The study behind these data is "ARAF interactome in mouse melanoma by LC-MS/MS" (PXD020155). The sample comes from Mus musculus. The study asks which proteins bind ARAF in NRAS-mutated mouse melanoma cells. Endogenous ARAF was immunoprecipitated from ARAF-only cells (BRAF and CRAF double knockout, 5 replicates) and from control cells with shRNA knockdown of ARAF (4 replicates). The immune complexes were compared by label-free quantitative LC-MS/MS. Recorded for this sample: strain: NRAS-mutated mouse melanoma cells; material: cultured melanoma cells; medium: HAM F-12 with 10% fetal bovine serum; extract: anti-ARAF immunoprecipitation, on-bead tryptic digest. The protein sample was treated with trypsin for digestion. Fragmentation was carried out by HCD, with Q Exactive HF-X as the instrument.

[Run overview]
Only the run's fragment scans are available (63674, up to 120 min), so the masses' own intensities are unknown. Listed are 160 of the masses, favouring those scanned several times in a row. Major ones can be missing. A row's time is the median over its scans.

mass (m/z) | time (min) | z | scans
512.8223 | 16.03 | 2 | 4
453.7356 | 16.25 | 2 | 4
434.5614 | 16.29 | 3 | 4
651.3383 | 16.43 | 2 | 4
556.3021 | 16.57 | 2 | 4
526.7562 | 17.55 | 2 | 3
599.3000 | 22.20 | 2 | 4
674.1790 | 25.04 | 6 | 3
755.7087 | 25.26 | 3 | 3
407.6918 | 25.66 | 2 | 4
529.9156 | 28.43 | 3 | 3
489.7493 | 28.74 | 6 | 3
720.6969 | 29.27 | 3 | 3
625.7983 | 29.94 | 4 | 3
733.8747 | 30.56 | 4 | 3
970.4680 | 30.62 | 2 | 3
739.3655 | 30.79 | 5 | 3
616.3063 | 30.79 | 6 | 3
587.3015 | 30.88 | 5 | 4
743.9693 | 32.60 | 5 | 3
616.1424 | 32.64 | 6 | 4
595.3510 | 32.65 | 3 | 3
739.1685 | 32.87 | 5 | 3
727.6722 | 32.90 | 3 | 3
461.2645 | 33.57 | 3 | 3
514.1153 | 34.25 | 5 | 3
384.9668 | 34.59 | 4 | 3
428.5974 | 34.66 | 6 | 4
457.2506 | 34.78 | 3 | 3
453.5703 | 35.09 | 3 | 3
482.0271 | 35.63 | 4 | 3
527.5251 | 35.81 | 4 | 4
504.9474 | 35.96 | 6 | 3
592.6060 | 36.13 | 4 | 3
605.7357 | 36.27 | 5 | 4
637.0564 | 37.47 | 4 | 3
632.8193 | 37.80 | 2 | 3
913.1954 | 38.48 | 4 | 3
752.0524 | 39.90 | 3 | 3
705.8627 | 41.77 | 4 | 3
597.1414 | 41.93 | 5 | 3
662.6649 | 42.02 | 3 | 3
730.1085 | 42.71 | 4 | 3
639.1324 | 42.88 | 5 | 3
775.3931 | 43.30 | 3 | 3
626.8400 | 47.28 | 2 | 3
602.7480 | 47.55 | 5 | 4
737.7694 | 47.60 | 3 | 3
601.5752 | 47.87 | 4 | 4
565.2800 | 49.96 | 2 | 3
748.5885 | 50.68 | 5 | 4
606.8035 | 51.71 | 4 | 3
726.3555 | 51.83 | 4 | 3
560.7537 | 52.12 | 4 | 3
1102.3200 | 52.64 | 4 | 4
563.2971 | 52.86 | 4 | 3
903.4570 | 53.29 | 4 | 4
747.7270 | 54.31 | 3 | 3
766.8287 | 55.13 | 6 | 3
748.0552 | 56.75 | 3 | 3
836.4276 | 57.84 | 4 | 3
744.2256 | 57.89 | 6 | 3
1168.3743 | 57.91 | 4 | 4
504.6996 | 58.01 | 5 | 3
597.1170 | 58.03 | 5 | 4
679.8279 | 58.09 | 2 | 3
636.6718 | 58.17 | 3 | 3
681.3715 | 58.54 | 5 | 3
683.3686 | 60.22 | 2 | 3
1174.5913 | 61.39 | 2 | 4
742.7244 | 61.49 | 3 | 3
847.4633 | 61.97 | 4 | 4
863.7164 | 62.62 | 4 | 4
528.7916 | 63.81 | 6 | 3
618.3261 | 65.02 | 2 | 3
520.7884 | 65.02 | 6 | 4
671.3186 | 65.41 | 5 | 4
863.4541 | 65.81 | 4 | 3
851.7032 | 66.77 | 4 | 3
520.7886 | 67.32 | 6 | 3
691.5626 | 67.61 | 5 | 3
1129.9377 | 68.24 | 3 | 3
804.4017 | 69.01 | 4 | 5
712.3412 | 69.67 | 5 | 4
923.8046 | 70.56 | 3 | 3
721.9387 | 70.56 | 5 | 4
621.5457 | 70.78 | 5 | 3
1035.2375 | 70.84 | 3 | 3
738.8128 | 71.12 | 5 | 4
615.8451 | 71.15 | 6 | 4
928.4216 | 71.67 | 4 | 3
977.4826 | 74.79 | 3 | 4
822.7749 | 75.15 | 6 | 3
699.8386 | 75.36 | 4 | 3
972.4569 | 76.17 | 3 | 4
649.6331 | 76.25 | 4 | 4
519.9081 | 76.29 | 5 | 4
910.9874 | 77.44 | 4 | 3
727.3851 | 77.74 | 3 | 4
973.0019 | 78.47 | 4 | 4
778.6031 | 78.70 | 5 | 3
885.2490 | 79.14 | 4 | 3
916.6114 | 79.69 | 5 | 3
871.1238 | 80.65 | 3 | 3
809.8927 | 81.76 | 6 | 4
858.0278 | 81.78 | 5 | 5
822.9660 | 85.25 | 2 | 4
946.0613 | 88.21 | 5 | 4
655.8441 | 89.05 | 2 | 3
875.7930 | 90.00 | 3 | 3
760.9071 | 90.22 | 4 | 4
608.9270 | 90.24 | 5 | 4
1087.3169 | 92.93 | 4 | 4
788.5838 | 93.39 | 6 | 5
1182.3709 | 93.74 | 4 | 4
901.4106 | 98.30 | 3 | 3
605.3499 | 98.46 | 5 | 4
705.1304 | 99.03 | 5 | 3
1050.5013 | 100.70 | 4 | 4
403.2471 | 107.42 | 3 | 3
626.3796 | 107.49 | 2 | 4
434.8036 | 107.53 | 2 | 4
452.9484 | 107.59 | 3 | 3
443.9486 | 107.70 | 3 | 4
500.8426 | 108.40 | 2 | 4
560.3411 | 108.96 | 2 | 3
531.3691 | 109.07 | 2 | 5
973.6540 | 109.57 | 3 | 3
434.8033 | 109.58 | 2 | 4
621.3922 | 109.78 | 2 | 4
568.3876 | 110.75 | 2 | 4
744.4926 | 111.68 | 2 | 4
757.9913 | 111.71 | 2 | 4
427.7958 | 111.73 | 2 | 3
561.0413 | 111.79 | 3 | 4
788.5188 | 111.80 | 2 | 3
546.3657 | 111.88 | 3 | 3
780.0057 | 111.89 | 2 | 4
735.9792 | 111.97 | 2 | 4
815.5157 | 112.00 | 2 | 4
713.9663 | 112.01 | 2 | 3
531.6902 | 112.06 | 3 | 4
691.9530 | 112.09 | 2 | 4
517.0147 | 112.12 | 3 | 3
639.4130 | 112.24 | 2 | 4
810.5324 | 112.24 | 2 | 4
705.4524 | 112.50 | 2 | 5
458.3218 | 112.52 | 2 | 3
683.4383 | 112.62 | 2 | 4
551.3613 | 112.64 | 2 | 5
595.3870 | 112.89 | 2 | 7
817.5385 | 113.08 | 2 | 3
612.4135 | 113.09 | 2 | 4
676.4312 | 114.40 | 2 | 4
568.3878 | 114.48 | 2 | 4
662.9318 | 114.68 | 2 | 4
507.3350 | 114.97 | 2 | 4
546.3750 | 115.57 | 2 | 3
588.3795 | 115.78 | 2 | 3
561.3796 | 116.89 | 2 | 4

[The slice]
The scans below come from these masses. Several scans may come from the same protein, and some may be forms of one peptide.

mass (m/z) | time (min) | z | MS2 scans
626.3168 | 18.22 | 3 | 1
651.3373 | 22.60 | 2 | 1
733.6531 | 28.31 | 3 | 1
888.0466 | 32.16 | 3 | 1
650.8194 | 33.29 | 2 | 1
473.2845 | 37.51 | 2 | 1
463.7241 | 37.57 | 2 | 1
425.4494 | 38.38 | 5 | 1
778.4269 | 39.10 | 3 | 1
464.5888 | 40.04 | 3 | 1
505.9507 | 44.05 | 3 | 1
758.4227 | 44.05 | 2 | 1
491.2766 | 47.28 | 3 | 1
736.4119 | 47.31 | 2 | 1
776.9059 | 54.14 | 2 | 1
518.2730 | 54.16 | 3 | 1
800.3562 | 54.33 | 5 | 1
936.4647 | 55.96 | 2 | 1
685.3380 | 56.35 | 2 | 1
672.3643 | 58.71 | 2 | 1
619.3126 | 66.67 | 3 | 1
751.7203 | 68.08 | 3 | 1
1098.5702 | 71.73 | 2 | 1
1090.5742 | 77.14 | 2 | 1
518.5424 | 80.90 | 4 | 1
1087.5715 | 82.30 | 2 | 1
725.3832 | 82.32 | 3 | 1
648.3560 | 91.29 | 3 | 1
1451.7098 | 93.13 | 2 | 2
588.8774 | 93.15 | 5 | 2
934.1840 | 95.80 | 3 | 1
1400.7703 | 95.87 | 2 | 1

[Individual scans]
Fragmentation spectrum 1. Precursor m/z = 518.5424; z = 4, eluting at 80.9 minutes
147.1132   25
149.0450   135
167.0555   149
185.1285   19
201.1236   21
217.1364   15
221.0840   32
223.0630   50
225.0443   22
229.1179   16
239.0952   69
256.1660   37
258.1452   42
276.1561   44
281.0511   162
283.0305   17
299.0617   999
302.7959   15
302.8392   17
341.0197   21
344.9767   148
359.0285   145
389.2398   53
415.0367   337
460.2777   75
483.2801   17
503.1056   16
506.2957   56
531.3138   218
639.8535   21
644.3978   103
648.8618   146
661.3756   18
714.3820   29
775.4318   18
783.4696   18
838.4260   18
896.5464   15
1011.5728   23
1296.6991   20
Proposed sequence: KTKTPVQLDLGDMLAALEK
ID confidence: 0.99
Lower-ranked matches: none
Source protein: Selenocysteine insertion sequence-binding protein 2-like (Secisbp2l, Q6A098)
Assignments: y1 at 147.1132; y2 at 276.1561; y3 at 389.2398; y4 at 460.2777; y5 at 531.3138; y6 at 644.3978; y7 at 775.4318; b7 at 783.4696; b8 at 896.5464; b9 at 1011.5728; b9++ at 506.2957; b12 at 1296.6991; b12++ at 648.8618; b13++ at 714.3820; y2-H2O at 258.1452; b12-H2O++ at 639.8535; internal LAA at 256.1660

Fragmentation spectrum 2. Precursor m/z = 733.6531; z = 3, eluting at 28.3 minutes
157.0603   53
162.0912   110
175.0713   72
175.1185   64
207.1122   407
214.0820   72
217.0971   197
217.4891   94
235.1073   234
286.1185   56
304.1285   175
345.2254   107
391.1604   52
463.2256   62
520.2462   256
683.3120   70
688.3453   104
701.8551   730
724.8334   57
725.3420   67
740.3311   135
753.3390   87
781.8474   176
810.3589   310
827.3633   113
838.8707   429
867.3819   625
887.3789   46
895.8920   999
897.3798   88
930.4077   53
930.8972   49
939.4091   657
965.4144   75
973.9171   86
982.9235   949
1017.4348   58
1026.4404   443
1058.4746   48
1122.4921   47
Proposed sequence: FSSSGGGGGGGRFSSSSGYGGGSSR
ID confidence: 0.99
Lower-ranked matches: none
Source protein: Keratin, type I cytoskeletal 9 (KRT9, P35527, Homo sapiens) (or a close relative), a common contaminant
Assignments: y1 at 175.1185; y5 at 463.2256; y6 at 520.2462; y7 at 683.3120; y8 at 740.3311; y9 at 827.3633; y15++ at 724.8334; y16++ at 753.3390; y17++ at 781.8474; y18++ at 810.3589; y19++ at 838.8707; y20++ at 867.3819; y21++ at 895.8920; y22++ at 939.4091; y23++ at 982.9235; y24++ at 1026.4404; b2 at 235.1073; b21++ at 897.3798; y21-NH3++ at 887.3789; y22-H2O++ at 930.4077; y22-NH3++ at 930.8972; y23-H2O++ at 973.9171; y24-H2O++ at 1017.4348; b2-H2O at 217.0971; b3-H2O at 304.1285; b4-H2O at 391.1604; a2 at 207.1122; internal SS-H2O at 157.0603; internal SS at 175.0713

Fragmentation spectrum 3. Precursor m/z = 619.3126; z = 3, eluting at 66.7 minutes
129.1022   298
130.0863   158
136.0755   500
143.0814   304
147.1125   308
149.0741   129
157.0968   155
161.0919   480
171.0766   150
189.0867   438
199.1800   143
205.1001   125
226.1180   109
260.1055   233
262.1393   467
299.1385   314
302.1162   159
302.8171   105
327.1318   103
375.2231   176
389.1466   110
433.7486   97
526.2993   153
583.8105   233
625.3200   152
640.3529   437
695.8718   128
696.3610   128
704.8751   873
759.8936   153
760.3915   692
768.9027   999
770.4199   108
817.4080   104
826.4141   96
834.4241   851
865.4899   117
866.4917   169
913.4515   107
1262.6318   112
Proposed sequence: STMQELNSRLASYLDK
ID confidence: 0.99
Lower-ranked matches: none
Source protein: Keratin, type I cytoskeletal 9 (KRT9, P35527, Homo sapiens) (or a close relative), a common contaminant
Assignments: y1 at 147.1125; y2 at 262.1393; y3 at 375.2231; y5 at 625.3200; y6 at 696.3610; y10++ at 583.8105; y11++ at 640.3529; y12++ at 704.8751; y13++ at 768.9027; y14++ at 834.4241; b2 at 189.0867; y1-H2O at 129.1022; y1-NH3 at 130.0863; y12-H2O++ at 695.8718; y13-H2O++ at 759.8936; y13-NH3++ at 760.3915; b2-H2O at 171.0766; b3-H2O at 302.1162; a2 at 161.0919; internal MQ at 260.1055; internal MQE at 389.1466; Imm-Y at 136.0755

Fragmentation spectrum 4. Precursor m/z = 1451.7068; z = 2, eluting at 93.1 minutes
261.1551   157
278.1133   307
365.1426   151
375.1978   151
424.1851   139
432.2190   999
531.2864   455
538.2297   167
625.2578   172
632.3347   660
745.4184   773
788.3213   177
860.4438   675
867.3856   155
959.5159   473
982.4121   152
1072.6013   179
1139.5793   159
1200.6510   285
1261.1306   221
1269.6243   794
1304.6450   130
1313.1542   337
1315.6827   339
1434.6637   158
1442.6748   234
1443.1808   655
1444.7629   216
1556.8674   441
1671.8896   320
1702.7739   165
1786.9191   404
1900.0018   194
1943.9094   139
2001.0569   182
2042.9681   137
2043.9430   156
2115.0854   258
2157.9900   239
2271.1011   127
Proposed sequence: NYSPYYNTIDDLKDQIVDLTVGNNK
ID confidence: 0.99
Lower-ranked matches: none
Source protein: Keratin, type I cytoskeletal 9 (KRT9, P35527, Homo sapiens) (or a close relative), a common contaminant
Assignments: y2 at 261.1551; y3 at 375.1978; y4 at 432.2190; y5 at 531.2864; y6 at 632.3347; y7 at 745.4184; y8 at 860.4438; y9 at 959.5159; y10 at 1072.6013; y11 at 1200.6510; y12 at 1315.6827; y14 at 1556.8674; y15 at 1671.8896; y16 at 1786.9191; y17 at 1900.0018; y18 at 2001.0569; y19 at 2115.0854; y20++ at 1139.5793; y22++ at 1269.6243; y23++ at 1313.1542; b2 at 278.1133; b3 at 365.1426; b5 at 625.2578; b6 at 788.3213; b14 at 1702.7739; b16 at 1943.9094; b17 at 2042.9681; b18 at 2157.9900; b19 at 2271.1011; y22-NH3++ at 1261.1306; y23-NH3++ at 1304.6450; precursor-NH3++ at 1443.1808; internal PYY at 424.1851; internal PYYN at 538.2297

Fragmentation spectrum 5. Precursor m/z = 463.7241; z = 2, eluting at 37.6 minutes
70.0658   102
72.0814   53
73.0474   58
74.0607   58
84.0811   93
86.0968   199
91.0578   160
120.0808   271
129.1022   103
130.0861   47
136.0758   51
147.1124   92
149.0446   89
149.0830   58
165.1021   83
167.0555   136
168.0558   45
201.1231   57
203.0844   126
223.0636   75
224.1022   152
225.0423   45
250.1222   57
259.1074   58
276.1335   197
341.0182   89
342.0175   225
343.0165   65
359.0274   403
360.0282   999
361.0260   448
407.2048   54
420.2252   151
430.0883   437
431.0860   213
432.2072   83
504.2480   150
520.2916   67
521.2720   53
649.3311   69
Proposed sequence: no reliable match

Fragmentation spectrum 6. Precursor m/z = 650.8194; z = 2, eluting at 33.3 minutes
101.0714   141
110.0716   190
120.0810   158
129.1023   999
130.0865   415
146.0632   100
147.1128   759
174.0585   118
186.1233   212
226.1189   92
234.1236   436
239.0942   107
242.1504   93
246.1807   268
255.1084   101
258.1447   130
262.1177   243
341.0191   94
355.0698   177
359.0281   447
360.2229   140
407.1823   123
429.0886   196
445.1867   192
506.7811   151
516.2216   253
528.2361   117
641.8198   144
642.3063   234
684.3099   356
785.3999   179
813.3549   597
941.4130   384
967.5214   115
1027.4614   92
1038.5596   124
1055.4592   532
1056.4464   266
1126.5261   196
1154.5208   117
Proposed sequence: [Acetyl]-MDRAPAEQNVK
ID confidence: 0.99
Lower-ranked matches: none
Source protein: Selenocysteine insertion sequence-binding protein 2-like (Secisbp2l, Q6A098)
Assignments: y1 at 147.1128; y2 at 246.1807; y3 at 360.2229; y9++ at 506.7811; b1 at 174.0585; b3 at 445.1867; b4 at 516.2216; b6 at 684.3099; b7 at 813.3549; b7++ at 407.1823; b8 at 941.4130; b9 at 1055.4592; b9++ at 528.2361; b10 at 1154.5208; y1-H2O at 129.1023; y1-NH3 at 130.0865; a1 at 146.0632; a9 at 1027.4614; a10 at 1126.5261; precursor-H2O++ at 641.8198; precursor-NH3++ at 642.3063; Imm-Q at 101.0714

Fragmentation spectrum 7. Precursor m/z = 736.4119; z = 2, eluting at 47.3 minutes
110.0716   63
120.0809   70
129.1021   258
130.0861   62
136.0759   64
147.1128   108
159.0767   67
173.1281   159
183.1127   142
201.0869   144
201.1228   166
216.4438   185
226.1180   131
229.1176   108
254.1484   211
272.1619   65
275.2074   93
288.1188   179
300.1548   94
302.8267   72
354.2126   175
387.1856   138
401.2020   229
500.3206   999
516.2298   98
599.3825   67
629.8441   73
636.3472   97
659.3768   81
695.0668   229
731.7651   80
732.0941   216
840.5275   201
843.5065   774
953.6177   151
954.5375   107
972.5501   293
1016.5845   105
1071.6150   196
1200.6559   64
Proposed sequence: LSAEVEPFVPQKK
ID confidence: 0.99
Lower-ranked matches: none
Source protein: Selenocysteine insertion sequence-binding protein 2-like (Secisbp2l, Q6A098)
Assignments: y1 at 147.1128; y2 at 275.2074; y4 at 500.3206; y5 at 599.3825; y7 at 843.5065; y8 at 972.5501; y9 at 1071.6150; y10 at 1200.6559; y11++ at 636.3472; b2 at 201.1228; b3 at 272.1619; b4 at 401.2020; y1-H2O at 129.1021; y1-NH3 at 130.0861; y8-H2O at 954.5375; b2-H2O at 183.1127; b3-H2O at 254.1484; a2 at 173.1281; internal SA at 159.0767; internal AE at 201.0869; internal PQ at 226.1180; internal EV at 229.1176; internal SAE at 288.1188; internal AEV at 300.1548; internal PQK at 354.2126; internal SAEV at 387.1856; Imm-F at 120.0809

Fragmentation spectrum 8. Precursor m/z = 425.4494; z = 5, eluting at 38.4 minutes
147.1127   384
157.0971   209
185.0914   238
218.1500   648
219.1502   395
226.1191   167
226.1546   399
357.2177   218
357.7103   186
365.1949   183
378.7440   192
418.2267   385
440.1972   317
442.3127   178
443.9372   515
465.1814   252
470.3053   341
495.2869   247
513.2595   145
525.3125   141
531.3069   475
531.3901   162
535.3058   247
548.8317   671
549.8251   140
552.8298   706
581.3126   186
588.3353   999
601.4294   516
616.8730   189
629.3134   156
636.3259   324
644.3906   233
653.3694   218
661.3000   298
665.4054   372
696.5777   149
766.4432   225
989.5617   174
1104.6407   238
Proposed sequence: NGNRGPVVPKPQLLQQHIK
ID confidence: 0.90
Lower-ranked matches: none
Source protein: Selenocysteine insertion sequence-binding protein 2-like (Secisbp2l, Q6A098)
Assignments: y1 at 147.1127; y4 at 525.3125; y5 at 653.3694; y6 at 766.4432; y9 at 1104.6407; y9++ at 552.8298; y10++ at 616.8730; y11++ at 665.4054; y11+++ at 443.9372

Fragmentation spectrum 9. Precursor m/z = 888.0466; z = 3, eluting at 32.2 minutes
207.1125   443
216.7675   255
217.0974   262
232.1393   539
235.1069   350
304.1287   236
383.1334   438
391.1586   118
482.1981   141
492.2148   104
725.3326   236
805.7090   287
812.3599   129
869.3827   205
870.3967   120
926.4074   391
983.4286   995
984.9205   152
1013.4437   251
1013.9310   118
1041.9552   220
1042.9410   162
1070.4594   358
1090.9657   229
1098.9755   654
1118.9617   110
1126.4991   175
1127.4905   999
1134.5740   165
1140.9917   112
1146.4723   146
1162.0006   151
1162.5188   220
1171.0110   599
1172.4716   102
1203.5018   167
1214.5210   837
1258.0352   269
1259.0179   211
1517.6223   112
Compared with scan 2, the neutral mass is about 463.18 Da heavier. Recurring here: scan 2's b2. Shifted by that mass, divided by the ion's charge: scan 2's y5 to 926.4074 (y9 here), y6 to 983.4286 (y10 here), y8 to 1203.5018 (y12 here), y16++ to 984.9205 (y20++ here), y17++ to 1013.4437 (y21++ here).
Proposed sequence: FSSSGGGGGGGRFSSSSGYGGGSSRVC[Trioxidation]GR
ID confidence: 0.90
Lower-ranked matches: none
Source protein: Keratin, type I cytoskeletal 9 (KRT9, P35527, Homo sapiens) (or a close relative), a common contaminant
Assignments: y2 at 232.1393; y3 at 383.1334; y4 at 482.1981; y6 at 725.3326; y7 at 812.3599; y8 at 869.3827; y9 at 926.4074; y10 at 983.4286; y10++ at 492.2148; y12 at 1203.5018; y20++ at 984.9205; y21++ at 1013.4437; y22++ at 1041.9552; y23++ at 1070.4594; y24++ at 1098.9755; y25++ at 1127.4905; y26++ at 1171.0110; y27++ at 1214.5210; y28++ at 1258.0352; b2 at 235.1069; b25++ at 1090.9657; y25-NH3++ at 1118.9617; y26-H2O++ at 1162.0006; b2-H2O at 217.0974; b3-H2O at 304.1287; b4-H2O at 391.1586; a2 at 207.1125

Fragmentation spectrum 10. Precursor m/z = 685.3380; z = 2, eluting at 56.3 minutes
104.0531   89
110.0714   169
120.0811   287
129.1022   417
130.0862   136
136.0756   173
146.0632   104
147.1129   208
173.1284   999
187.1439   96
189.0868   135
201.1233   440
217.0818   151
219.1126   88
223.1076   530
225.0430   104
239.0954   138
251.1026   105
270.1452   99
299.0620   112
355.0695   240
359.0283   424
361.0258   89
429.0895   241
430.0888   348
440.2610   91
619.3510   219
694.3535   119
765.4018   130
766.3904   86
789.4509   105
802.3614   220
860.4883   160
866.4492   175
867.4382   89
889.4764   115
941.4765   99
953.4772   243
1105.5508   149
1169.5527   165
Proposed sequence: SLSESTATM[Oxidation]LWK
ID confidence: 0.99
Lower-ranked matches: none
Source protein: Selenocysteine insertion sequence-binding protein 2-like (Secisbp2l, Q6A098)
Assignments: y1 at 147.1129; y5 at 694.3535; y6 at 765.4018; y7 at 866.4492; y8 at 953.4772; y10 at 1169.5527; b2 at 201.1233; y1-H2O at 129.1022; y1-NH3 at 130.0862; y8-CH4SO at 889.4764; y10-CH4SO at 1105.5508; b3-H2O at 270.1452; a2 at 173.1284; Imm-M at 104.0531

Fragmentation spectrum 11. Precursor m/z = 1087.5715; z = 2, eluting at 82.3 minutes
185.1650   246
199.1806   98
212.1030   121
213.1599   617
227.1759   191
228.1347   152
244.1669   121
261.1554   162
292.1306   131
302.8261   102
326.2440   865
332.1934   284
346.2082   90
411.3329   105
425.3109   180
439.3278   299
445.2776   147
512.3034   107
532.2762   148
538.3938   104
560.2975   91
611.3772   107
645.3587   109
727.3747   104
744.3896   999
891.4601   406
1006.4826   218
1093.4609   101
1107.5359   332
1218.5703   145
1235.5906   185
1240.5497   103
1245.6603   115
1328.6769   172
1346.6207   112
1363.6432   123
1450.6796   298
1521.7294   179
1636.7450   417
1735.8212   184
Proposed sequence: IVLLVDASQQTDFPSDIANK
ID confidence: 0.99
Lower-ranked matches: none
Source protein: Selenocysteine insertion sequence-binding protein 2-like (Secisbp2l, Q6A098)
Assignments: y2 at 261.1554; y3 at 332.1934; y4 at 445.2776; y7 at 744.3896; y8 at 891.4601; y9 at 1006.4826; y10 at 1107.5359; y11 at 1235.5906; y12 at 1363.6432; y13 at 1450.6796; y14 at 1521.7294; y15 at 1636.7450; y16 at 1735.8212; b2 at 213.1599; b3 at 326.2440; b4 at 439.3278; b5 at 538.3938; y11-NH3 at 1218.5703; y12-NH3 at 1346.6207; a2 at 185.1650; a4 at 411.3329; internal LL-CO at 199.1806; internal LL at 227.1759; internal VLLV at 425.3109

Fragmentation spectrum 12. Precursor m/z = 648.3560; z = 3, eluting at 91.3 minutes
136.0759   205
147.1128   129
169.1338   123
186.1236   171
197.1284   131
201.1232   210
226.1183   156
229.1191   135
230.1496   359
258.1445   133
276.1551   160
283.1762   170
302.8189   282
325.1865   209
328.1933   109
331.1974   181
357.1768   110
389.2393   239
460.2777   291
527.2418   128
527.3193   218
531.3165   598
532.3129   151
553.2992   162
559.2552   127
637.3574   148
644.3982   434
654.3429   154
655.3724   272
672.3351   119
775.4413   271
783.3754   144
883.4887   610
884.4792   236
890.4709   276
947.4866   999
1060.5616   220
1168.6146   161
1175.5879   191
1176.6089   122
Relative to scan 1, the neutral mass is about 128.09 Da lighter. Recurring here: that scan's y1, y2, y3, y4, y5, y6 and y7. Moved by the same mass: that scan's b7 to 655.3724 (b6 here), b9 to 883.4887 (b8 here), b12 to 1168.6146 (b11 here).
Proposed sequence: TKTPVQLDLGDMLAALEK
ID confidence: 0.99
Lower-ranked matches: none
Source protein: Selenocysteine insertion sequence-binding protein 2-like (Secisbp2l, Q6A098)
Assignments: y1 at 147.1128; y2 at 276.1551; y3 at 389.2393; y4 at 460.2777; y5 at 531.3165; y6 at 644.3982; y7 at 775.4413; y8 at 890.4709; y9 at 947.4866; y10 at 1060.5616; y11 at 1175.5879; b2 at 230.1496; b3 at 331.1974; b5 at 527.3193; b6 at 655.3724; b6++ at 328.1933; b8 at 883.4887; b11 at 1168.6146; y2-H2O at 258.1445; internal PV-CO at 169.1338; internal PV at 197.1284; internal LD-CO at 201.1232; internal LD at 229.1191; internal PVQ at 325.1865; internal QLD at 357.1768; internal PVQLD at 553.2992

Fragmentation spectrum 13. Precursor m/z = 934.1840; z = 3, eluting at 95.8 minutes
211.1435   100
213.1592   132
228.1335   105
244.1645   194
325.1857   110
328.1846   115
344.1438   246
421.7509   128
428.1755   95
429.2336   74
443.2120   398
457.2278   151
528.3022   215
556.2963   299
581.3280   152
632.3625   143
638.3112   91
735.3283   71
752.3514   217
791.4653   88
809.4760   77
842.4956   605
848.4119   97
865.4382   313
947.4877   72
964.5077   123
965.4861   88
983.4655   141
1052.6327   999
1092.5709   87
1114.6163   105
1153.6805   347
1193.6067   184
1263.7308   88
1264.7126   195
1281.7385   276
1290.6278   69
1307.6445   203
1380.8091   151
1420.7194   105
Proposed sequence: VLDDLPENSPINIVQTPIPITTSVPK
ID confidence: 0.99
Lower-ranked matches: none
Source protein: Selenocysteine insertion sequence-binding protein 2-like (Secisbp2l, Q6A098)
Assignments: y2 at 244.1645; y6 at 632.3625; y8 at 842.4956; y8++ at 421.7509; y10 at 1052.6327; y11 at 1153.6805; y12 at 1281.7385; y13 at 1380.8091; b2 at 213.1592; b3 at 328.1846; b4 at 443.2120; b5 at 556.2963; b9 at 983.4655; b11 at 1193.6067; b12 at 1307.6445; b13 at 1420.7194; y12-H2O at 1263.7308; y12-NH3 at 1264.7126; y21-NH3++ at 1114.6163; b12-NH3 at 1290.6278; a5 at 528.3022; internal LP at 211.1435; internal IN at 228.1335; internal PIN at 325.1857; internal LDD at 344.1438; internal PENS at 428.1755; internal LDDL at 457.2278; internal PENSPI at 638.3112

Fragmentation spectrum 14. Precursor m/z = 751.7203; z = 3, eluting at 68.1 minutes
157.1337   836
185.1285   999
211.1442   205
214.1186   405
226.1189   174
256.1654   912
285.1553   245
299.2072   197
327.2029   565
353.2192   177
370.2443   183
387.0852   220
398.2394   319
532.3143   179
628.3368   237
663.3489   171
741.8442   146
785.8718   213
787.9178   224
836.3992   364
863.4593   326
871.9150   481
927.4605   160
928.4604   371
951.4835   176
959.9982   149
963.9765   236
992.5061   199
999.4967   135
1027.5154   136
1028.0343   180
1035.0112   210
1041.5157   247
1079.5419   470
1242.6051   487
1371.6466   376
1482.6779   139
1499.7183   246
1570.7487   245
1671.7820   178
Proposed sequence: ALAAALATAQEYSEISMEQKK
ID confidence: 0.99
Lower-ranked matches: none
Source protein: a variant or close relative of Selenocysteine insertion sequence-binding protein 2-like (Secisbp2l, Q6A098)
Assignments: y4 at 532.3143; y5 at 663.3489; y7 at 863.4593; y8 at 992.5061; y9 at 1079.5419; y10 at 1242.6051; y11 at 1371.6466; y12 at 1499.7183; y13 at 1570.7487; y13++ at 785.8718; y14 at 1671.7820; y14++ at 836.3992; y15++ at 871.9150; y16++ at 928.4604; y17++ at 963.9765; y18++ at 999.4967; y19++ at 1035.0112; b2 at 185.1285; b3 at 256.1654; b4 at 327.2029; b5 at 398.2394; y12-NH3 at 1482.6779; y12-NH3++ at 741.8442; a2 at 157.1337; a4 at 299.2072; a5 at 370.2443; internal AAA at 214.1186

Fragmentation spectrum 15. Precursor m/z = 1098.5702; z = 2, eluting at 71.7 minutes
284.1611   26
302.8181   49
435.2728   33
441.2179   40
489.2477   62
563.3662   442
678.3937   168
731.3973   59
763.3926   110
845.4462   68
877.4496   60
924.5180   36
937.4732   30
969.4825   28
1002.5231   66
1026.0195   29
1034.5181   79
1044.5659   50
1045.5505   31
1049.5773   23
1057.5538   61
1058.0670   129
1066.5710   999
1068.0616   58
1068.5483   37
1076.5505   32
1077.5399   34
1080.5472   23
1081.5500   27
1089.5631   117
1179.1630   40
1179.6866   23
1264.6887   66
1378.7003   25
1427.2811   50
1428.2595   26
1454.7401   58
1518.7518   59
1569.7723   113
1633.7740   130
Proposed sequence: TLLDIDNTRM[Oxidation]TLDDFRIK
ID confidence: 0.60
Lower-ranked matches: none
Source protein: Keratin, type I cytoskeletal 9 (KRT9, P35527, Homo sapiens) (or a close relative), a common contaminant, if the peptide is right
Assignments: y4 at 563.3662; y5 at 678.3937; y12++ at 763.3926; y14++ at 877.4496; b13 at 1518.7518; b14 at 1633.7740; y12-CH4SO++ at 731.3973; y14-CH4SO++ at 845.4462; b13-CH4SO at 1454.7401; b14-CH4SO at 1569.7723; precursor-CH4SO++ at 1066.5710; precursor-H2O++ at 1089.5631

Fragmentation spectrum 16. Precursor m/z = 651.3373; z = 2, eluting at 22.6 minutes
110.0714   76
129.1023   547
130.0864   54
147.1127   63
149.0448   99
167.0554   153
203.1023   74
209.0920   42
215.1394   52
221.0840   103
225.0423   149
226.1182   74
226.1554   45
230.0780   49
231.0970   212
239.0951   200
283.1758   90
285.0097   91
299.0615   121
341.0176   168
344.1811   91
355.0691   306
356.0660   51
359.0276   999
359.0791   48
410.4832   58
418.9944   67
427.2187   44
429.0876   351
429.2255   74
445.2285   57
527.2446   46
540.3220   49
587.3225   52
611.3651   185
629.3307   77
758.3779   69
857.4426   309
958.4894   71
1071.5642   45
Proposed sequence: TELTPEERAQK
ID confidence: 0.90
Lower-ranked matches: none
Source protein: Utrophin (Utrn, E9Q6R7)
Assignments: y1 at 147.1127; y7 at 857.4426; y7++ at 429.2255; y8 at 958.4894; y9 at 1071.5642; b2 at 231.0970; b3 at 344.1811; b4 at 445.2285; y1-H2O at 129.1023; y1-NH3 at 130.0864; b4-H2O at 427.2187; a2 at 203.1023

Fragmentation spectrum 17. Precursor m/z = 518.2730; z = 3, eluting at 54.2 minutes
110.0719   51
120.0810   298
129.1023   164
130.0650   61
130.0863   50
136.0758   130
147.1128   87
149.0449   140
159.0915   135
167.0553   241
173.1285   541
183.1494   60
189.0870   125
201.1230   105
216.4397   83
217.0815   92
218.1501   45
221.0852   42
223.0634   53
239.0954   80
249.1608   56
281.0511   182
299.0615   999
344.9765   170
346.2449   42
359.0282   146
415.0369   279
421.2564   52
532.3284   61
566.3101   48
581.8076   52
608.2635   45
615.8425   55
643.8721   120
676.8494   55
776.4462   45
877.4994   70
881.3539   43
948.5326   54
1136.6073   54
Relative to scan 10, the neutral mass is about 183.14 Da heavier. Shared peaks include scan 10's b2 and y1. Shifted by that mass: that scan's y5 to 877.4994 (y7 here), y6 to 948.5326 (y8 here), y8 to 1136.6073 (y10 here).
Proposed sequence: SLSESTATMLWKAK
ID confidence: 0.99
Lower-ranked matches: none
Source protein: Selenocysteine insertion sequence-binding protein 2-like (Secisbp2l, Q6A098)
Assignments: y1 at 147.1128; y2 at 218.1501; y3 at 346.2449; y4 at 532.3284; y6 at 776.4462; y7 at 877.4994; y8 at 948.5326; y10 at 1136.6073; y12++ at 676.8494; b2 at 201.1230; y1-H2O at 129.1023; y1-NH3 at 130.0863; a2 at 173.1285; Imm-W at 159.0915

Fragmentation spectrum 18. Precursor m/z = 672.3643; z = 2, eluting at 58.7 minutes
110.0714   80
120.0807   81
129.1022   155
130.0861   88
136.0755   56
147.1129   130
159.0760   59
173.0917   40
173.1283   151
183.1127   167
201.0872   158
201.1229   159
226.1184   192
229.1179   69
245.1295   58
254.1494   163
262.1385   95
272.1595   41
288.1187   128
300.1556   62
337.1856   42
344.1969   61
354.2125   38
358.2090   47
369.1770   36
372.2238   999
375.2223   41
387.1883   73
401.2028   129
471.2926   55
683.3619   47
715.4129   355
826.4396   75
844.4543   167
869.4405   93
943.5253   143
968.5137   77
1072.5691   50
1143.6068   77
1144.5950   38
Against scan 7, this peptide measures about 128.10 Da lighter. Recurring here: that scan's b2, b3, b4 and y1. Shifted by that mass: scan 7's y4 to 372.2238 (y3 here), y5 to 471.2926 (y4 here), y7 to 715.4129 (y6 here), y8 to 844.4543 (y7 here), y9 to 943.5253 (y8 here).
Proposed sequence: LSAEVEPFVPQK
ID confidence: 0.99
Lower-ranked matches: none
Source protein: Selenocysteine insertion sequence-binding protein 2-like (Secisbp2l, Q6A098)
Assignments: y1 at 147.1129; y3 at 372.2238; y4 at 471.2926; y6 at 715.4129; y6++ at 358.2090; y7 at 844.4543; y8 at 943.5253; y9 at 1072.5691; y10 at 1143.6068; b2 at 201.1229; b3 at 272.1595; b4 at 401.2028; y1-H2O at 129.1022; y1-NH3 at 130.0861; y3-H2O at 354.2125; y7-H2O at 826.4396; b2-H2O at 183.1127; b3-H2O at 254.1494; a2 at 173.1283; internal SA at 159.0760; internal AE-CO at 173.0917; internal AE at 201.0872; internal PQ at 226.1184; internal EV at 229.1179; internal PF at 245.1295; internal SAE at 288.1187; internal AEV at 300.1556; internal PFV at 344.1969; internal SAEV at 387.1883; Imm-F at 120.0807

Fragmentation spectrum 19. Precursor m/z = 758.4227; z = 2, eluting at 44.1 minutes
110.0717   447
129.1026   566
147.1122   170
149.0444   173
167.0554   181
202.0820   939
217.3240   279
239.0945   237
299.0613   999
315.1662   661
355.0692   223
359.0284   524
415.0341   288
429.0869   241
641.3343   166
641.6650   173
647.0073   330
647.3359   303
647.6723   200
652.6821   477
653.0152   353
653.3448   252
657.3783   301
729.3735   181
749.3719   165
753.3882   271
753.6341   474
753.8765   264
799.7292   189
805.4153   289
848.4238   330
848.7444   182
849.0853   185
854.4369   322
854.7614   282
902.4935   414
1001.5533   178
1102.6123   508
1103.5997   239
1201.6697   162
Proposed sequence: SNIVTVGDVKEINK
ID confidence: 0.90
Lower-ranked matches: none
Source protein: Utrophin (Utrn, E9Q6R7)
Assignments: y1 at 147.1122; y8 at 902.4935; y9 at 1001.5533; y10 at 1102.6123; y11 at 1201.6697; b2 at 202.0820; b3 at 315.1662; y1-H2O at 129.1026

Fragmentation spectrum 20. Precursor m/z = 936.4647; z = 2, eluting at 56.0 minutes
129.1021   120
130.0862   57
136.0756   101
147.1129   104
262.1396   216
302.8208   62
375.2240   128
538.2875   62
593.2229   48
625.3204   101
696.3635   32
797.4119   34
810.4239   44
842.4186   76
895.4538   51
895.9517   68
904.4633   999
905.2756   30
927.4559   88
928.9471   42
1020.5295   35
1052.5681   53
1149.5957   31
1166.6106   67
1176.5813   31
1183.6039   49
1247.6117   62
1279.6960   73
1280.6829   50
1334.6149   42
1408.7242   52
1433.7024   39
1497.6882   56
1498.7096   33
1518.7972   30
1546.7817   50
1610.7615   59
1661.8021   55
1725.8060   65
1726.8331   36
Compared with scan 3, the neutral mass is about 16.00 Da heavier. The peaks in common include that scan's y1, y2, y3, y5 and y6. Moved by the same mass, divided by the ion's charge: that scan's y14++ to 842.4186.
Proposed sequence: STM[Oxidation]QELNSRLASYLDK
ID confidence: 0.99
Lower-ranked matches: none
Source protein: Keratin, type I cytoskeletal 9 (KRT9, P35527, Homo sapiens) (or a close relative), a common contaminant
Assignments: y1 at 147.1129; y2 at 262.1396; y3 at 375.2240; y4 at 538.2875; y5 at 625.3204; y6 at 696.3635; y9 at 1052.5681; y10 at 1166.6106; y11 at 1279.6960; y12 at 1408.7242; y14++ at 842.4186; b5 at 593.2229; b10 at 1176.5813; b11 at 1247.6117; b12 at 1334.6149; b13 at 1497.6882; b14 at 1610.7615; b15 at 1725.8060; y1-H2O at 129.1021; y1-NH3 at 130.0862; y10-NH3 at 1149.5957; y13-H2O at 1518.7972; y14-CH4SO++ at 810.4239; b11-CH4SO at 1183.6039; b13-CH4SO at 1433.7024; b14-CH4SO at 1546.7817; b15-CH4SO at 1661.8021; precursor-CH4SO++ at 904.4633; precursor-H2O++ at 927.4559; Imm-Y at 136.0756

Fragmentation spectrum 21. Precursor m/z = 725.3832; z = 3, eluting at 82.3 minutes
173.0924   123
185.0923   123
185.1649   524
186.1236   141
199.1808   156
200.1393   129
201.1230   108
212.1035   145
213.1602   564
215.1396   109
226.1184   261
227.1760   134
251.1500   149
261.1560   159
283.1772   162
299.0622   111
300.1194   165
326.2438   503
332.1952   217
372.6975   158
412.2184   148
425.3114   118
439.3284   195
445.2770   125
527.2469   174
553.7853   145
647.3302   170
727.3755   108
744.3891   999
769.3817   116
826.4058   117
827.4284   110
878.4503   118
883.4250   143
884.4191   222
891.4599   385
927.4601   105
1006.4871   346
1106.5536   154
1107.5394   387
Same neutral mass as scan 11, at another charge and at about the same time. Shared peaks include that scan's b4, y2, y3, y4, y7, y8, y9 and y10.
Proposed sequence: IVLLVDASQQTDFPSDIANK
ID confidence: 0.99
Lower-ranked matches: none
Source protein: Selenocysteine insertion sequence-binding protein 2-like (Secisbp2l, Q6A098)
Assignments: y2 at 261.1560; y3 at 332.1952; y4 at 445.2770; y6 at 647.3302; y7 at 744.3891; y7++ at 372.6975; y8 at 891.4599; y9 at 1006.4871; y10 at 1107.5394; b2 at 213.1602; b3 at 326.2438; b4 at 439.3284; a2 at 185.1649; internal PS at 185.0923; internal LL-CO at 199.1808; internal LL at 227.1760; internal PSD at 300.1194; internal VLLV at 425.3114

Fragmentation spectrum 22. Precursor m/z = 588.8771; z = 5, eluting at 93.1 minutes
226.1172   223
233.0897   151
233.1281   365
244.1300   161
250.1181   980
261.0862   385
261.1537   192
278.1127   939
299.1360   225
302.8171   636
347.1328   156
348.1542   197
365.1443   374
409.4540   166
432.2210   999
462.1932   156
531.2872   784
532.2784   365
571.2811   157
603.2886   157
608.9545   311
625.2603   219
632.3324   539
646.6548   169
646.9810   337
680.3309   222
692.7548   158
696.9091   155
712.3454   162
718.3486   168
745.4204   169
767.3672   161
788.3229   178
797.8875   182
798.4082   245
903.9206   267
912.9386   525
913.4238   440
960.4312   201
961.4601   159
Relative to scan 4, this peptide measures about 37.95 Da heavier. The peaks in common include that scan's b3, b5, b6, y2, y4, y5, y6 and y7.
Proposed sequence: NYSPYYNTIDDLKDQIVDLTVGNNK with a calcium ion in place of two protons (+37.947 Da); the site is not settled
ID confidence: 0.90
Lower-ranked matches: none
Source protein: Keratin, type I cytoskeletal 9 (KRT9, P35527, Homo sapiens) (or a close relative), a common contaminant
Assignments: y2 at 261.1537; y4 at 432.2210; y5 at 531.2872; y6 at 632.3324; y7 at 745.4204; y16++ at 912.9386; y16+++ at 608.9545; y17+++ at 646.6548; y18+++ at 680.3309; y19+++ at 718.3486; b2 at 278.1127; b3 at 365.1443; b4 at 462.1932; b5 at 625.2603; b6 at 788.3229; y2-NH3 at 244.1300; y16-H2O++ at 903.9206; b2-NH3 at 261.0862; b3-H2O at 347.1328; a2 at 250.1181; internal YSP at 348.1542

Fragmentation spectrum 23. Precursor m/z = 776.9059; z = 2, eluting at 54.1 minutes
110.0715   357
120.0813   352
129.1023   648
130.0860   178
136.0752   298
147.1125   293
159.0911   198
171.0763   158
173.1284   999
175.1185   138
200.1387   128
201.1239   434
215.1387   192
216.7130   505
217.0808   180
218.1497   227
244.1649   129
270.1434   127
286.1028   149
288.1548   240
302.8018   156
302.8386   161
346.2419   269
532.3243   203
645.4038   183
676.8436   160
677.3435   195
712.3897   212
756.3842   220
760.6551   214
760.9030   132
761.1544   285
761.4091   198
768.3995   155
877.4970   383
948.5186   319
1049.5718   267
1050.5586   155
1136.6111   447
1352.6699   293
The same neutral mass as scan 17, in a different charge state and at about the same time. Recurring here: that scan's y1, y2, y3, y4, y7, y8, y10 and y12++.
Proposed sequence: SLSESTATMLWKAK
ID confidence: 0.99
Lower-ranked matches: none
Source protein: Selenocysteine insertion sequence-binding protein 2-like (Secisbp2l, Q6A098)
Assignments: y1 at 147.1125; y2 at 218.1497; y3 at 346.2419; y4 at 532.3243; y5 at 645.4038; y7 at 877.4970; y8 at 948.5186; y9 at 1049.5718; y10 at 1136.6111; y12 at 1352.6699; y12++ at 676.8436; b2 at 201.1239; b3 at 288.1548; y1-H2O at 129.1023; y1-NH3 at 130.0860; y2-H2O at 200.1387; b3-H2O at 270.1434; a2 at 173.1284; precursor-NH3++ at 768.3995; internal SE at 217.0808; Imm-W at 159.0911; y12++ iso1 at 677.3435

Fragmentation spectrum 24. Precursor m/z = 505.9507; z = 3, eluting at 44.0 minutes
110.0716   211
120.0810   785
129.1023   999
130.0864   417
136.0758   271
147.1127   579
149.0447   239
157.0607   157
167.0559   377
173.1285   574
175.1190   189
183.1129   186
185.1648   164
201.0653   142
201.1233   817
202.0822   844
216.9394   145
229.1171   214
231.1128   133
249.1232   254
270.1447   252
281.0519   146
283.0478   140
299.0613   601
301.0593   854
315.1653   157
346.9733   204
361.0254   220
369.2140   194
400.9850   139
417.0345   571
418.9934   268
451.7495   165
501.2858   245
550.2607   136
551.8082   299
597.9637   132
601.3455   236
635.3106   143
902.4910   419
The same neutral mass as scan 19, at another charge and at about the same time. The peaks in common include that scan's b2, b3, y1 and y8.
Proposed sequence: SNIVTVGDVKEINK
ID confidence: 0.90
Lower-ranked matches: none
Source protein: Utrophin (Utrn, E9Q6R7)
Assignments: y1 at 147.1127; y8 at 902.4910; y8++ at 451.7495; y9++ at 501.2858; y10++ at 551.8082; y11++ at 601.3455; b2 at 202.0822; b3 at 315.1653; y1-H2O at 129.1023; y1-NH3 at 130.0864

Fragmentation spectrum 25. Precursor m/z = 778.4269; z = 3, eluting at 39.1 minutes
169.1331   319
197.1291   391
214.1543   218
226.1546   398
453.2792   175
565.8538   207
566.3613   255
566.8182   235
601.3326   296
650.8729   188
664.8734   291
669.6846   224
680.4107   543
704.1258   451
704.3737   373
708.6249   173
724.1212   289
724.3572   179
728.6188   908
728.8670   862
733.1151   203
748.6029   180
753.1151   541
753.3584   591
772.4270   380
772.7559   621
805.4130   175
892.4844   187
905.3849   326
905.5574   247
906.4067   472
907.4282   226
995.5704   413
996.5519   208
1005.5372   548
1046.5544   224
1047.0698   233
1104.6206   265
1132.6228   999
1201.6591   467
Proposed sequence: QITNTRPLAHPVVTTATFHTK
ID confidence: 0.90
Lower-ranked matches: none
Source protein: Selenocysteine insertion sequence-binding protein 2-like (Secisbp2l, Q6A098)
Assignments: y6 at 704.3737; y7 at 805.4130; y9 at 1005.5372; y10 at 1104.6206; y11 at 1201.6591; y11++ at 601.3326; y19++ at 1046.5544; b9 at 995.5704; b10 at 1132.6228; b10++ at 566.8182; b12++ at 664.8734; b17-H2O++ at 892.4844; a2 at 214.1543; precursor-H2O+++ at 772.4270; precursor-NH3+++ at 772.7559

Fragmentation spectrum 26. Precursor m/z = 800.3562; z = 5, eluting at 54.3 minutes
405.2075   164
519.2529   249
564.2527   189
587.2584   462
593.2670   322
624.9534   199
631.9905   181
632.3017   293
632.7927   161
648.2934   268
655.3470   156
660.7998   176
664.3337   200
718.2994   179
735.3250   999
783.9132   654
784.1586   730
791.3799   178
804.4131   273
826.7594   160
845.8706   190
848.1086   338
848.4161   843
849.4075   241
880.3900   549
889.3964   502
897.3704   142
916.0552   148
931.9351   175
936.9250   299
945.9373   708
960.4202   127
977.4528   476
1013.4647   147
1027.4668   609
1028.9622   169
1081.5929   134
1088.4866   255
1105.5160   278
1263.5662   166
Proposed sequence: HLNSTQSHRSDPNSESLYFEDEDGFQELSENGNSK
ID confidence: 0.90
Lower-ranked matches: none
Source protein: Selenocysteine insertion sequence-binding protein 2-like (Secisbp2l, Q6A098)
Assignments: y4 at 405.2075; y5 at 519.2529; y6 at 648.2934; y7 at 735.3250; y8 at 848.4161; y9 at 977.4528; y10 at 1105.5160; b11 at 1263.5662; b11++ at 632.3017; b15++ at 845.8706; b15+++ at 564.2527; b16++ at 889.3964; b16+++ at 593.2670; b17++ at 945.9373; b18++ at 1027.4668; b24+++ at 916.0552; b28+++ at 1088.4866; y7-NH3 at 718.2994; y9-NH3 at 960.4202; b16-H2O++ at 880.3900; b17-H2O++ at 936.9250

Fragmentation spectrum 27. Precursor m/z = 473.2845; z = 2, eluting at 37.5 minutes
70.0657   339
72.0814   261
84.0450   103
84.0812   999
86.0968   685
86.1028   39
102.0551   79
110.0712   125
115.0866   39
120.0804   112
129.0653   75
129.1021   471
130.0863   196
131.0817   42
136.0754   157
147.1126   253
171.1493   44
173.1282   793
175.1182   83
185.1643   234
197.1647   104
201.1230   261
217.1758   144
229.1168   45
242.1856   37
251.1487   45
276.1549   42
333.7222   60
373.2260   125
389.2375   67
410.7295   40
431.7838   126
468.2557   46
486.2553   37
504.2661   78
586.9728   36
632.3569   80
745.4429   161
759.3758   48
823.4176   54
Proposed sequence: SILKDLEK
ID confidence: 0.99
Lower-ranked matches: none
Source protein: Utrophin (Utrn, E9Q6R7)
Assignments: y1 at 147.1126; y2 at 276.1549; y3 at 389.2375; y4 at 504.2661; y5 at 632.3569; y6 at 745.4429; y6++ at 373.2260; b2 at 201.1230; y1-H2O at 129.1021; y1-NH3 at 130.0863; y4-H2O at 486.2553; a2 at 173.1282; internal DL at 229.1168; internal LK at 242.1856; Imm-E-H2O at 84.0450; Imm-K-NH3 at 84.0812; Imm-L/I at 86.0968; Imm-E at 102.0551

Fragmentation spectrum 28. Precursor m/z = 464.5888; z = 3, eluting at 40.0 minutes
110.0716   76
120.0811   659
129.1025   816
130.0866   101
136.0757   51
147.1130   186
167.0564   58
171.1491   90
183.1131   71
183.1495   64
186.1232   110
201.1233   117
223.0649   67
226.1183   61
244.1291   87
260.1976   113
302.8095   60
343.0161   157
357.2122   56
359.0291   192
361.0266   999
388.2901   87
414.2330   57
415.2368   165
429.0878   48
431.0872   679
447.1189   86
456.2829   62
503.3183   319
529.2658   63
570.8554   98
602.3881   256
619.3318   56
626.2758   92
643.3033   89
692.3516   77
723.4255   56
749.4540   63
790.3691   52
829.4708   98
Proposed sequence: GKEVDNFVDKLK
ID confidence: 0.99
Lower-ranked matches: none
Source protein: Coatomer subunit delta (Arcn1, Q5XJY5)
Assignments: y1 at 147.1130; y2 at 260.1976; y3 at 388.2901; y4 at 503.3183; y5 at 602.3881; y6 at 749.4540; b2 at 186.1232; b4 at 414.2330; b5 at 529.2658; b6 at 643.3033; b7 at 790.3691; y1-H2O at 129.1025; y1-NH3 at 130.0866; b6-NH3 at 626.2758; internal KEV at 357.2122; internal VDKL at 456.2829; Imm-F at 120.0811

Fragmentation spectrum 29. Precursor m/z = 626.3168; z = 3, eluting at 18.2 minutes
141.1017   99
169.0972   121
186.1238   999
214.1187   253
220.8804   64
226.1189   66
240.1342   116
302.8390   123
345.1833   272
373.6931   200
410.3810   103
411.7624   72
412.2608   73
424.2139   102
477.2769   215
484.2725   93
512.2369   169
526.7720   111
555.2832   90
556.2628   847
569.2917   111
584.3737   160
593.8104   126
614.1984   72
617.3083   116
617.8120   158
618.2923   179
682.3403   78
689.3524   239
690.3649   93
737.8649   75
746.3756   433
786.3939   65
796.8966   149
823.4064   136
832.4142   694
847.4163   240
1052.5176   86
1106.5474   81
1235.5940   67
Proposed sequence: NVATQKETSATGPDSRSK
ID confidence: 0.99
Lower-ranked matches: none
Source protein: Selenocysteine insertion sequence-binding protein 2-like (Secisbp2l, Q6A098)
Assignments: y4 at 477.2769; y6 at 689.3524; y6++ at 345.1833; y7 at 746.3756; y7++ at 373.6931; y8 at 847.4163; y8++ at 424.2139; y11 at 1106.5474; y12 at 1235.5940; y12++ at 618.2923; y13++ at 682.3403; y15++ at 796.8966; y16++ at 832.4142; b2 at 214.1187; y14-NH3++ at 737.8649; y16-H2O++ at 823.4064; a2 at 186.1238

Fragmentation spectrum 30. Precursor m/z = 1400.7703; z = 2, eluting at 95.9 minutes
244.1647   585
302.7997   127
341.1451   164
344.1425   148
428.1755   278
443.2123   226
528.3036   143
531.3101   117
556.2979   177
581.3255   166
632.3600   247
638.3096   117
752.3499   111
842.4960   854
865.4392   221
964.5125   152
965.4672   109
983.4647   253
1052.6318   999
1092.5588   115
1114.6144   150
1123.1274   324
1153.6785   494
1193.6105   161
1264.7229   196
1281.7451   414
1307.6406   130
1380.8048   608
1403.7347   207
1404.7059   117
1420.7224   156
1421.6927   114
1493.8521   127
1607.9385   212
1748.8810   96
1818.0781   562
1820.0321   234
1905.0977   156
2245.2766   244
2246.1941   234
The same neutral mass as scan 13, at another charge and at about the same time. Recurring here: scan 13's b13, y2, y6, y8, y10, y11, y12 and y13.
Proposed sequence: VLDDLPENSPINIVQTPIPITTSVPK
ID confidence: 0.99
Lower-ranked matches: none
Source protein: Selenocysteine insertion sequence-binding protein 2-like (Secisbp2l, Q6A098)
Assignments: y2 at 244.1647; y5 at 531.3101; y6 at 632.3600; y8 at 842.4960; y10 at 1052.6318; y11 at 1153.6785; y12 at 1281.7451; y13 at 1380.8048; y15 at 1607.9385; y17 at 1818.0781; y18 at 1905.0977; y21 at 2245.2766; y21++ at 1123.1274; b4 at 443.2123; b5 at 556.2979; b9 at 983.4647; b11 at 1193.6105; b12 at 1307.6406; b13 at 1420.7224; b16 at 1748.8810; y12-NH3 at 1264.7229; y21-NH3++ at 1114.6144; b9-H2O at 965.4672; a5 at 528.3036; internal PEN at 341.1451; internal LDD at 344.1425; internal PENS at 428.1755; internal PENSPI at 638.3096

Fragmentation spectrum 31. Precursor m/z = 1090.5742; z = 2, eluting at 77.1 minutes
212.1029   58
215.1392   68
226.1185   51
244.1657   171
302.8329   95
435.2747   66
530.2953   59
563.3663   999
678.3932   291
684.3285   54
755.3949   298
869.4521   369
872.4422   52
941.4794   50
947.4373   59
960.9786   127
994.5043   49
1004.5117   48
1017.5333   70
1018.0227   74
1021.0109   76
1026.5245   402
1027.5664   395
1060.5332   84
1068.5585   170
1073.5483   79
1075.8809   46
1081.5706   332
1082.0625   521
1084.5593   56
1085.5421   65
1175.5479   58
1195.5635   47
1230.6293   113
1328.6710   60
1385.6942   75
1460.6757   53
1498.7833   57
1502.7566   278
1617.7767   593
Proposed sequence: TLLDIDNTRMTLDDFRIK
ID confidence: 0.90
Lower-ranked matches: none
Source protein: Keratin, type I cytoskeletal 9 (KRT9, P35527, Homo sapiens) (or a close relative), a common contaminant
Assignments: y4 at 563.3663; y5 at 678.3932; y12++ at 755.3949; y14++ at 869.4521; b2 at 215.1392; b13 at 1502.7566; b14 at 1617.7767; b16++ at 960.9786; precursor-H2O++ at 1081.5706; precursor-NH3++ at 1082.0625

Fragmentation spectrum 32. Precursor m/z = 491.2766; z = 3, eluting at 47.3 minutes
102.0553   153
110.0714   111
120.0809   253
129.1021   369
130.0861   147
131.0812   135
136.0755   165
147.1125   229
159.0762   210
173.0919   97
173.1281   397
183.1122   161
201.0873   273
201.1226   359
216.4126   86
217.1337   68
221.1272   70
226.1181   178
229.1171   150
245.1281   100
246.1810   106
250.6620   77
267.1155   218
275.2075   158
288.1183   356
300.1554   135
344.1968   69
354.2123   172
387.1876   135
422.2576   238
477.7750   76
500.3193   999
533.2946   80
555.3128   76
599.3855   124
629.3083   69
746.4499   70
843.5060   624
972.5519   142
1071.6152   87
The same neutral mass as scan 7, at another charge and at about the same time. Recurring here: that scan's b2, y1, y2, y4, y5, y7, y8 and y9.
Proposed sequence: LSAEVEPFVPQKK
ID confidence: 0.99
Lower-ranked matches: none
Source protein: Selenocysteine insertion sequence-binding protein 2-like (Secisbp2l, Q6A098)
Assignments: y1 at 147.1125; y2 at 275.2075; y4 at 500.3193; y4++ at 250.6620; y5 at 599.3855; y6 at 746.4499; y7 at 843.5060; y7++ at 422.2576; y8 at 972.5519; y9 at 1071.6152; b2 at 201.1226; b6 at 629.3083; y1-H2O at 129.1021; y1-NH3 at 130.0861; y8-H2O++ at 477.7750; b2-H2O at 183.1122; a2 at 173.1281; internal SA-CO at 131.0812; internal SA at 159.0762; internal AE-CO at 173.0919; internal AE at 201.0873; internal PF-CO at 217.1337; internal PQ at 226.1181; internal EV at 229.1171; internal PF at 245.1281; internal SAE at 288.1183; internal AEV at 300.1554; internal PFV at 344.1968; internal PQK at 354.2123; internal SAEV at 387.1876; Imm-E at 102.0553; Imm-F at 120.0809

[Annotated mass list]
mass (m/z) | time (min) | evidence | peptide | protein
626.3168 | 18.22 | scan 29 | NVATQKETSATGPDSRSK | Secisbp2l
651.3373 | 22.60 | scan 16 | TELTPEERAQK | Utrn
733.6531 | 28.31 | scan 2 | FSSSGGGGGGGRFSSSSGYGGGSSR | KRT9 of Homo sapiens (or a close relative), a contaminant
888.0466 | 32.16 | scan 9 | FSSSGGGGGGGRFSSSSGYGGGSSRVC[Trioxidation]GR | KRT9 of Homo sapiens (or a close relative), a contaminant
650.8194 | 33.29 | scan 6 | [Acetyl]-MDRAPAEQNVK | Secisbp2l
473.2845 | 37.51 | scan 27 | SILKDLEK | Utrn
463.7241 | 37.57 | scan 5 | unknown | -
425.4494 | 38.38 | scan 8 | NGNRGPVVPKPQLLQQHIK | Secisbp2l
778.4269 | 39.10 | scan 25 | QITNTRPLAHPVVTTATFHTK | Secisbp2l
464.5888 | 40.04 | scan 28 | GKEVDNFVDKLK | Arcn1
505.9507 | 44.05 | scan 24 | SNIVTVGDVKEINK | Utrn
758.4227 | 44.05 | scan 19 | SNIVTVGDVKEINK | Utrn
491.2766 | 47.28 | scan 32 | LSAEVEPFVPQKK | Secisbp2l
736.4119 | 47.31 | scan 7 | LSAEVEPFVPQKK | Secisbp2l
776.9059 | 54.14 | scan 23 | SLSESTATMLWKAK | Secisbp2l
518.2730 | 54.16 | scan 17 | SLSESTATMLWKAK | Secisbp2l
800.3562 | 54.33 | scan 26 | HLNSTQSHRSDPNSESLYFEDEDGFQELSENGNSK | Secisbp2l
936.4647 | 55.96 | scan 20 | STM[Oxidation]QELNSRLASYLDK | KRT9 of Homo sapiens (or a close relative), a contaminant
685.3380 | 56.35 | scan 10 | SLSESTATM[Oxidation]LWK | Secisbp2l
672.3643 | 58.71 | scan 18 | LSAEVEPFVPQK | Secisbp2l
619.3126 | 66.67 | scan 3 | STMQELNSRLASYLDK | KRT9 of Homo sapiens (or a close relative), a contaminant
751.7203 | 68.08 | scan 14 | ALAAALATAQEYSEISMEQKK | a variant or close relative of Secisbp2l
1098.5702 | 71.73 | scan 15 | TLLDIDNTRM[Oxidation]TLDDFRIK (uncertain) | KRT9 of Homo sapiens (or a close relative), a contaminant, if the peptide is right
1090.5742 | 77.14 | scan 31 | TLLDIDNTRMTLDDFRIK | KRT9 of Homo sapiens (or a close relative), a contaminant
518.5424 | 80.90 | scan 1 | KTKTPVQLDLGDMLAALEK | Secisbp2l
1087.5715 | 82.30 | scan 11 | IVLLVDASQQTDFPSDIANK | Secisbp2l
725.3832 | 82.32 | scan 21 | IVLLVDASQQTDFPSDIANK | Secisbp2l
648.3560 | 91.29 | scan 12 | TKTPVQLDLGDMLAALEK | Secisbp2l
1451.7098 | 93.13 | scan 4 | NYSPYYNTIDDLKDQIVDLTVGNNK | KRT9 of Homo sapiens (or a close relative), a contaminant
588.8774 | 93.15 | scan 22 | NYSPYYNTIDDLKDQIVDLTVGNNK + a calcium ion in place of two protons (+37.947 Da) (site open) | KRT9 of Homo sapiens (or a close relative), a contaminant
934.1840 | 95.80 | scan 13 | VLDDLPENSPINIVQTPIPITTSVPK | Secisbp2l
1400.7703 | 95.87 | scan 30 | VLDDLPENSPINIVQTPIPITTSVPK | Secisbp2l

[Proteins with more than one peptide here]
- Scans 1, 6, 7, 8, 10, 11, 12, 13, 14, 17, 18, 21, 23, 25, 26, 29, 30 and 32: 14 peptides of Selenocysteine insertion sequence-binding protein 2-like (Secisbp2l, Q6A098) or of its close relatives.
- Scans 2, 3, 4, 9, 20, 22 and 31: 5 peptides of Keratin, type I cytoskeletal 9 (KRT9, P35527, Homo sapiens), a common contaminant. These scans cover residues 35-63, 155-170 and 200-242 of its 623 residues. Scan 15 may belong here too.
- Scans 16, 19, 24 and 27: 3 peptides of Utrophin (Utrn, E9Q6R7). These scans cover residues 1589-1596, 2249-2262 and 2644-2654 of its 3430 residues.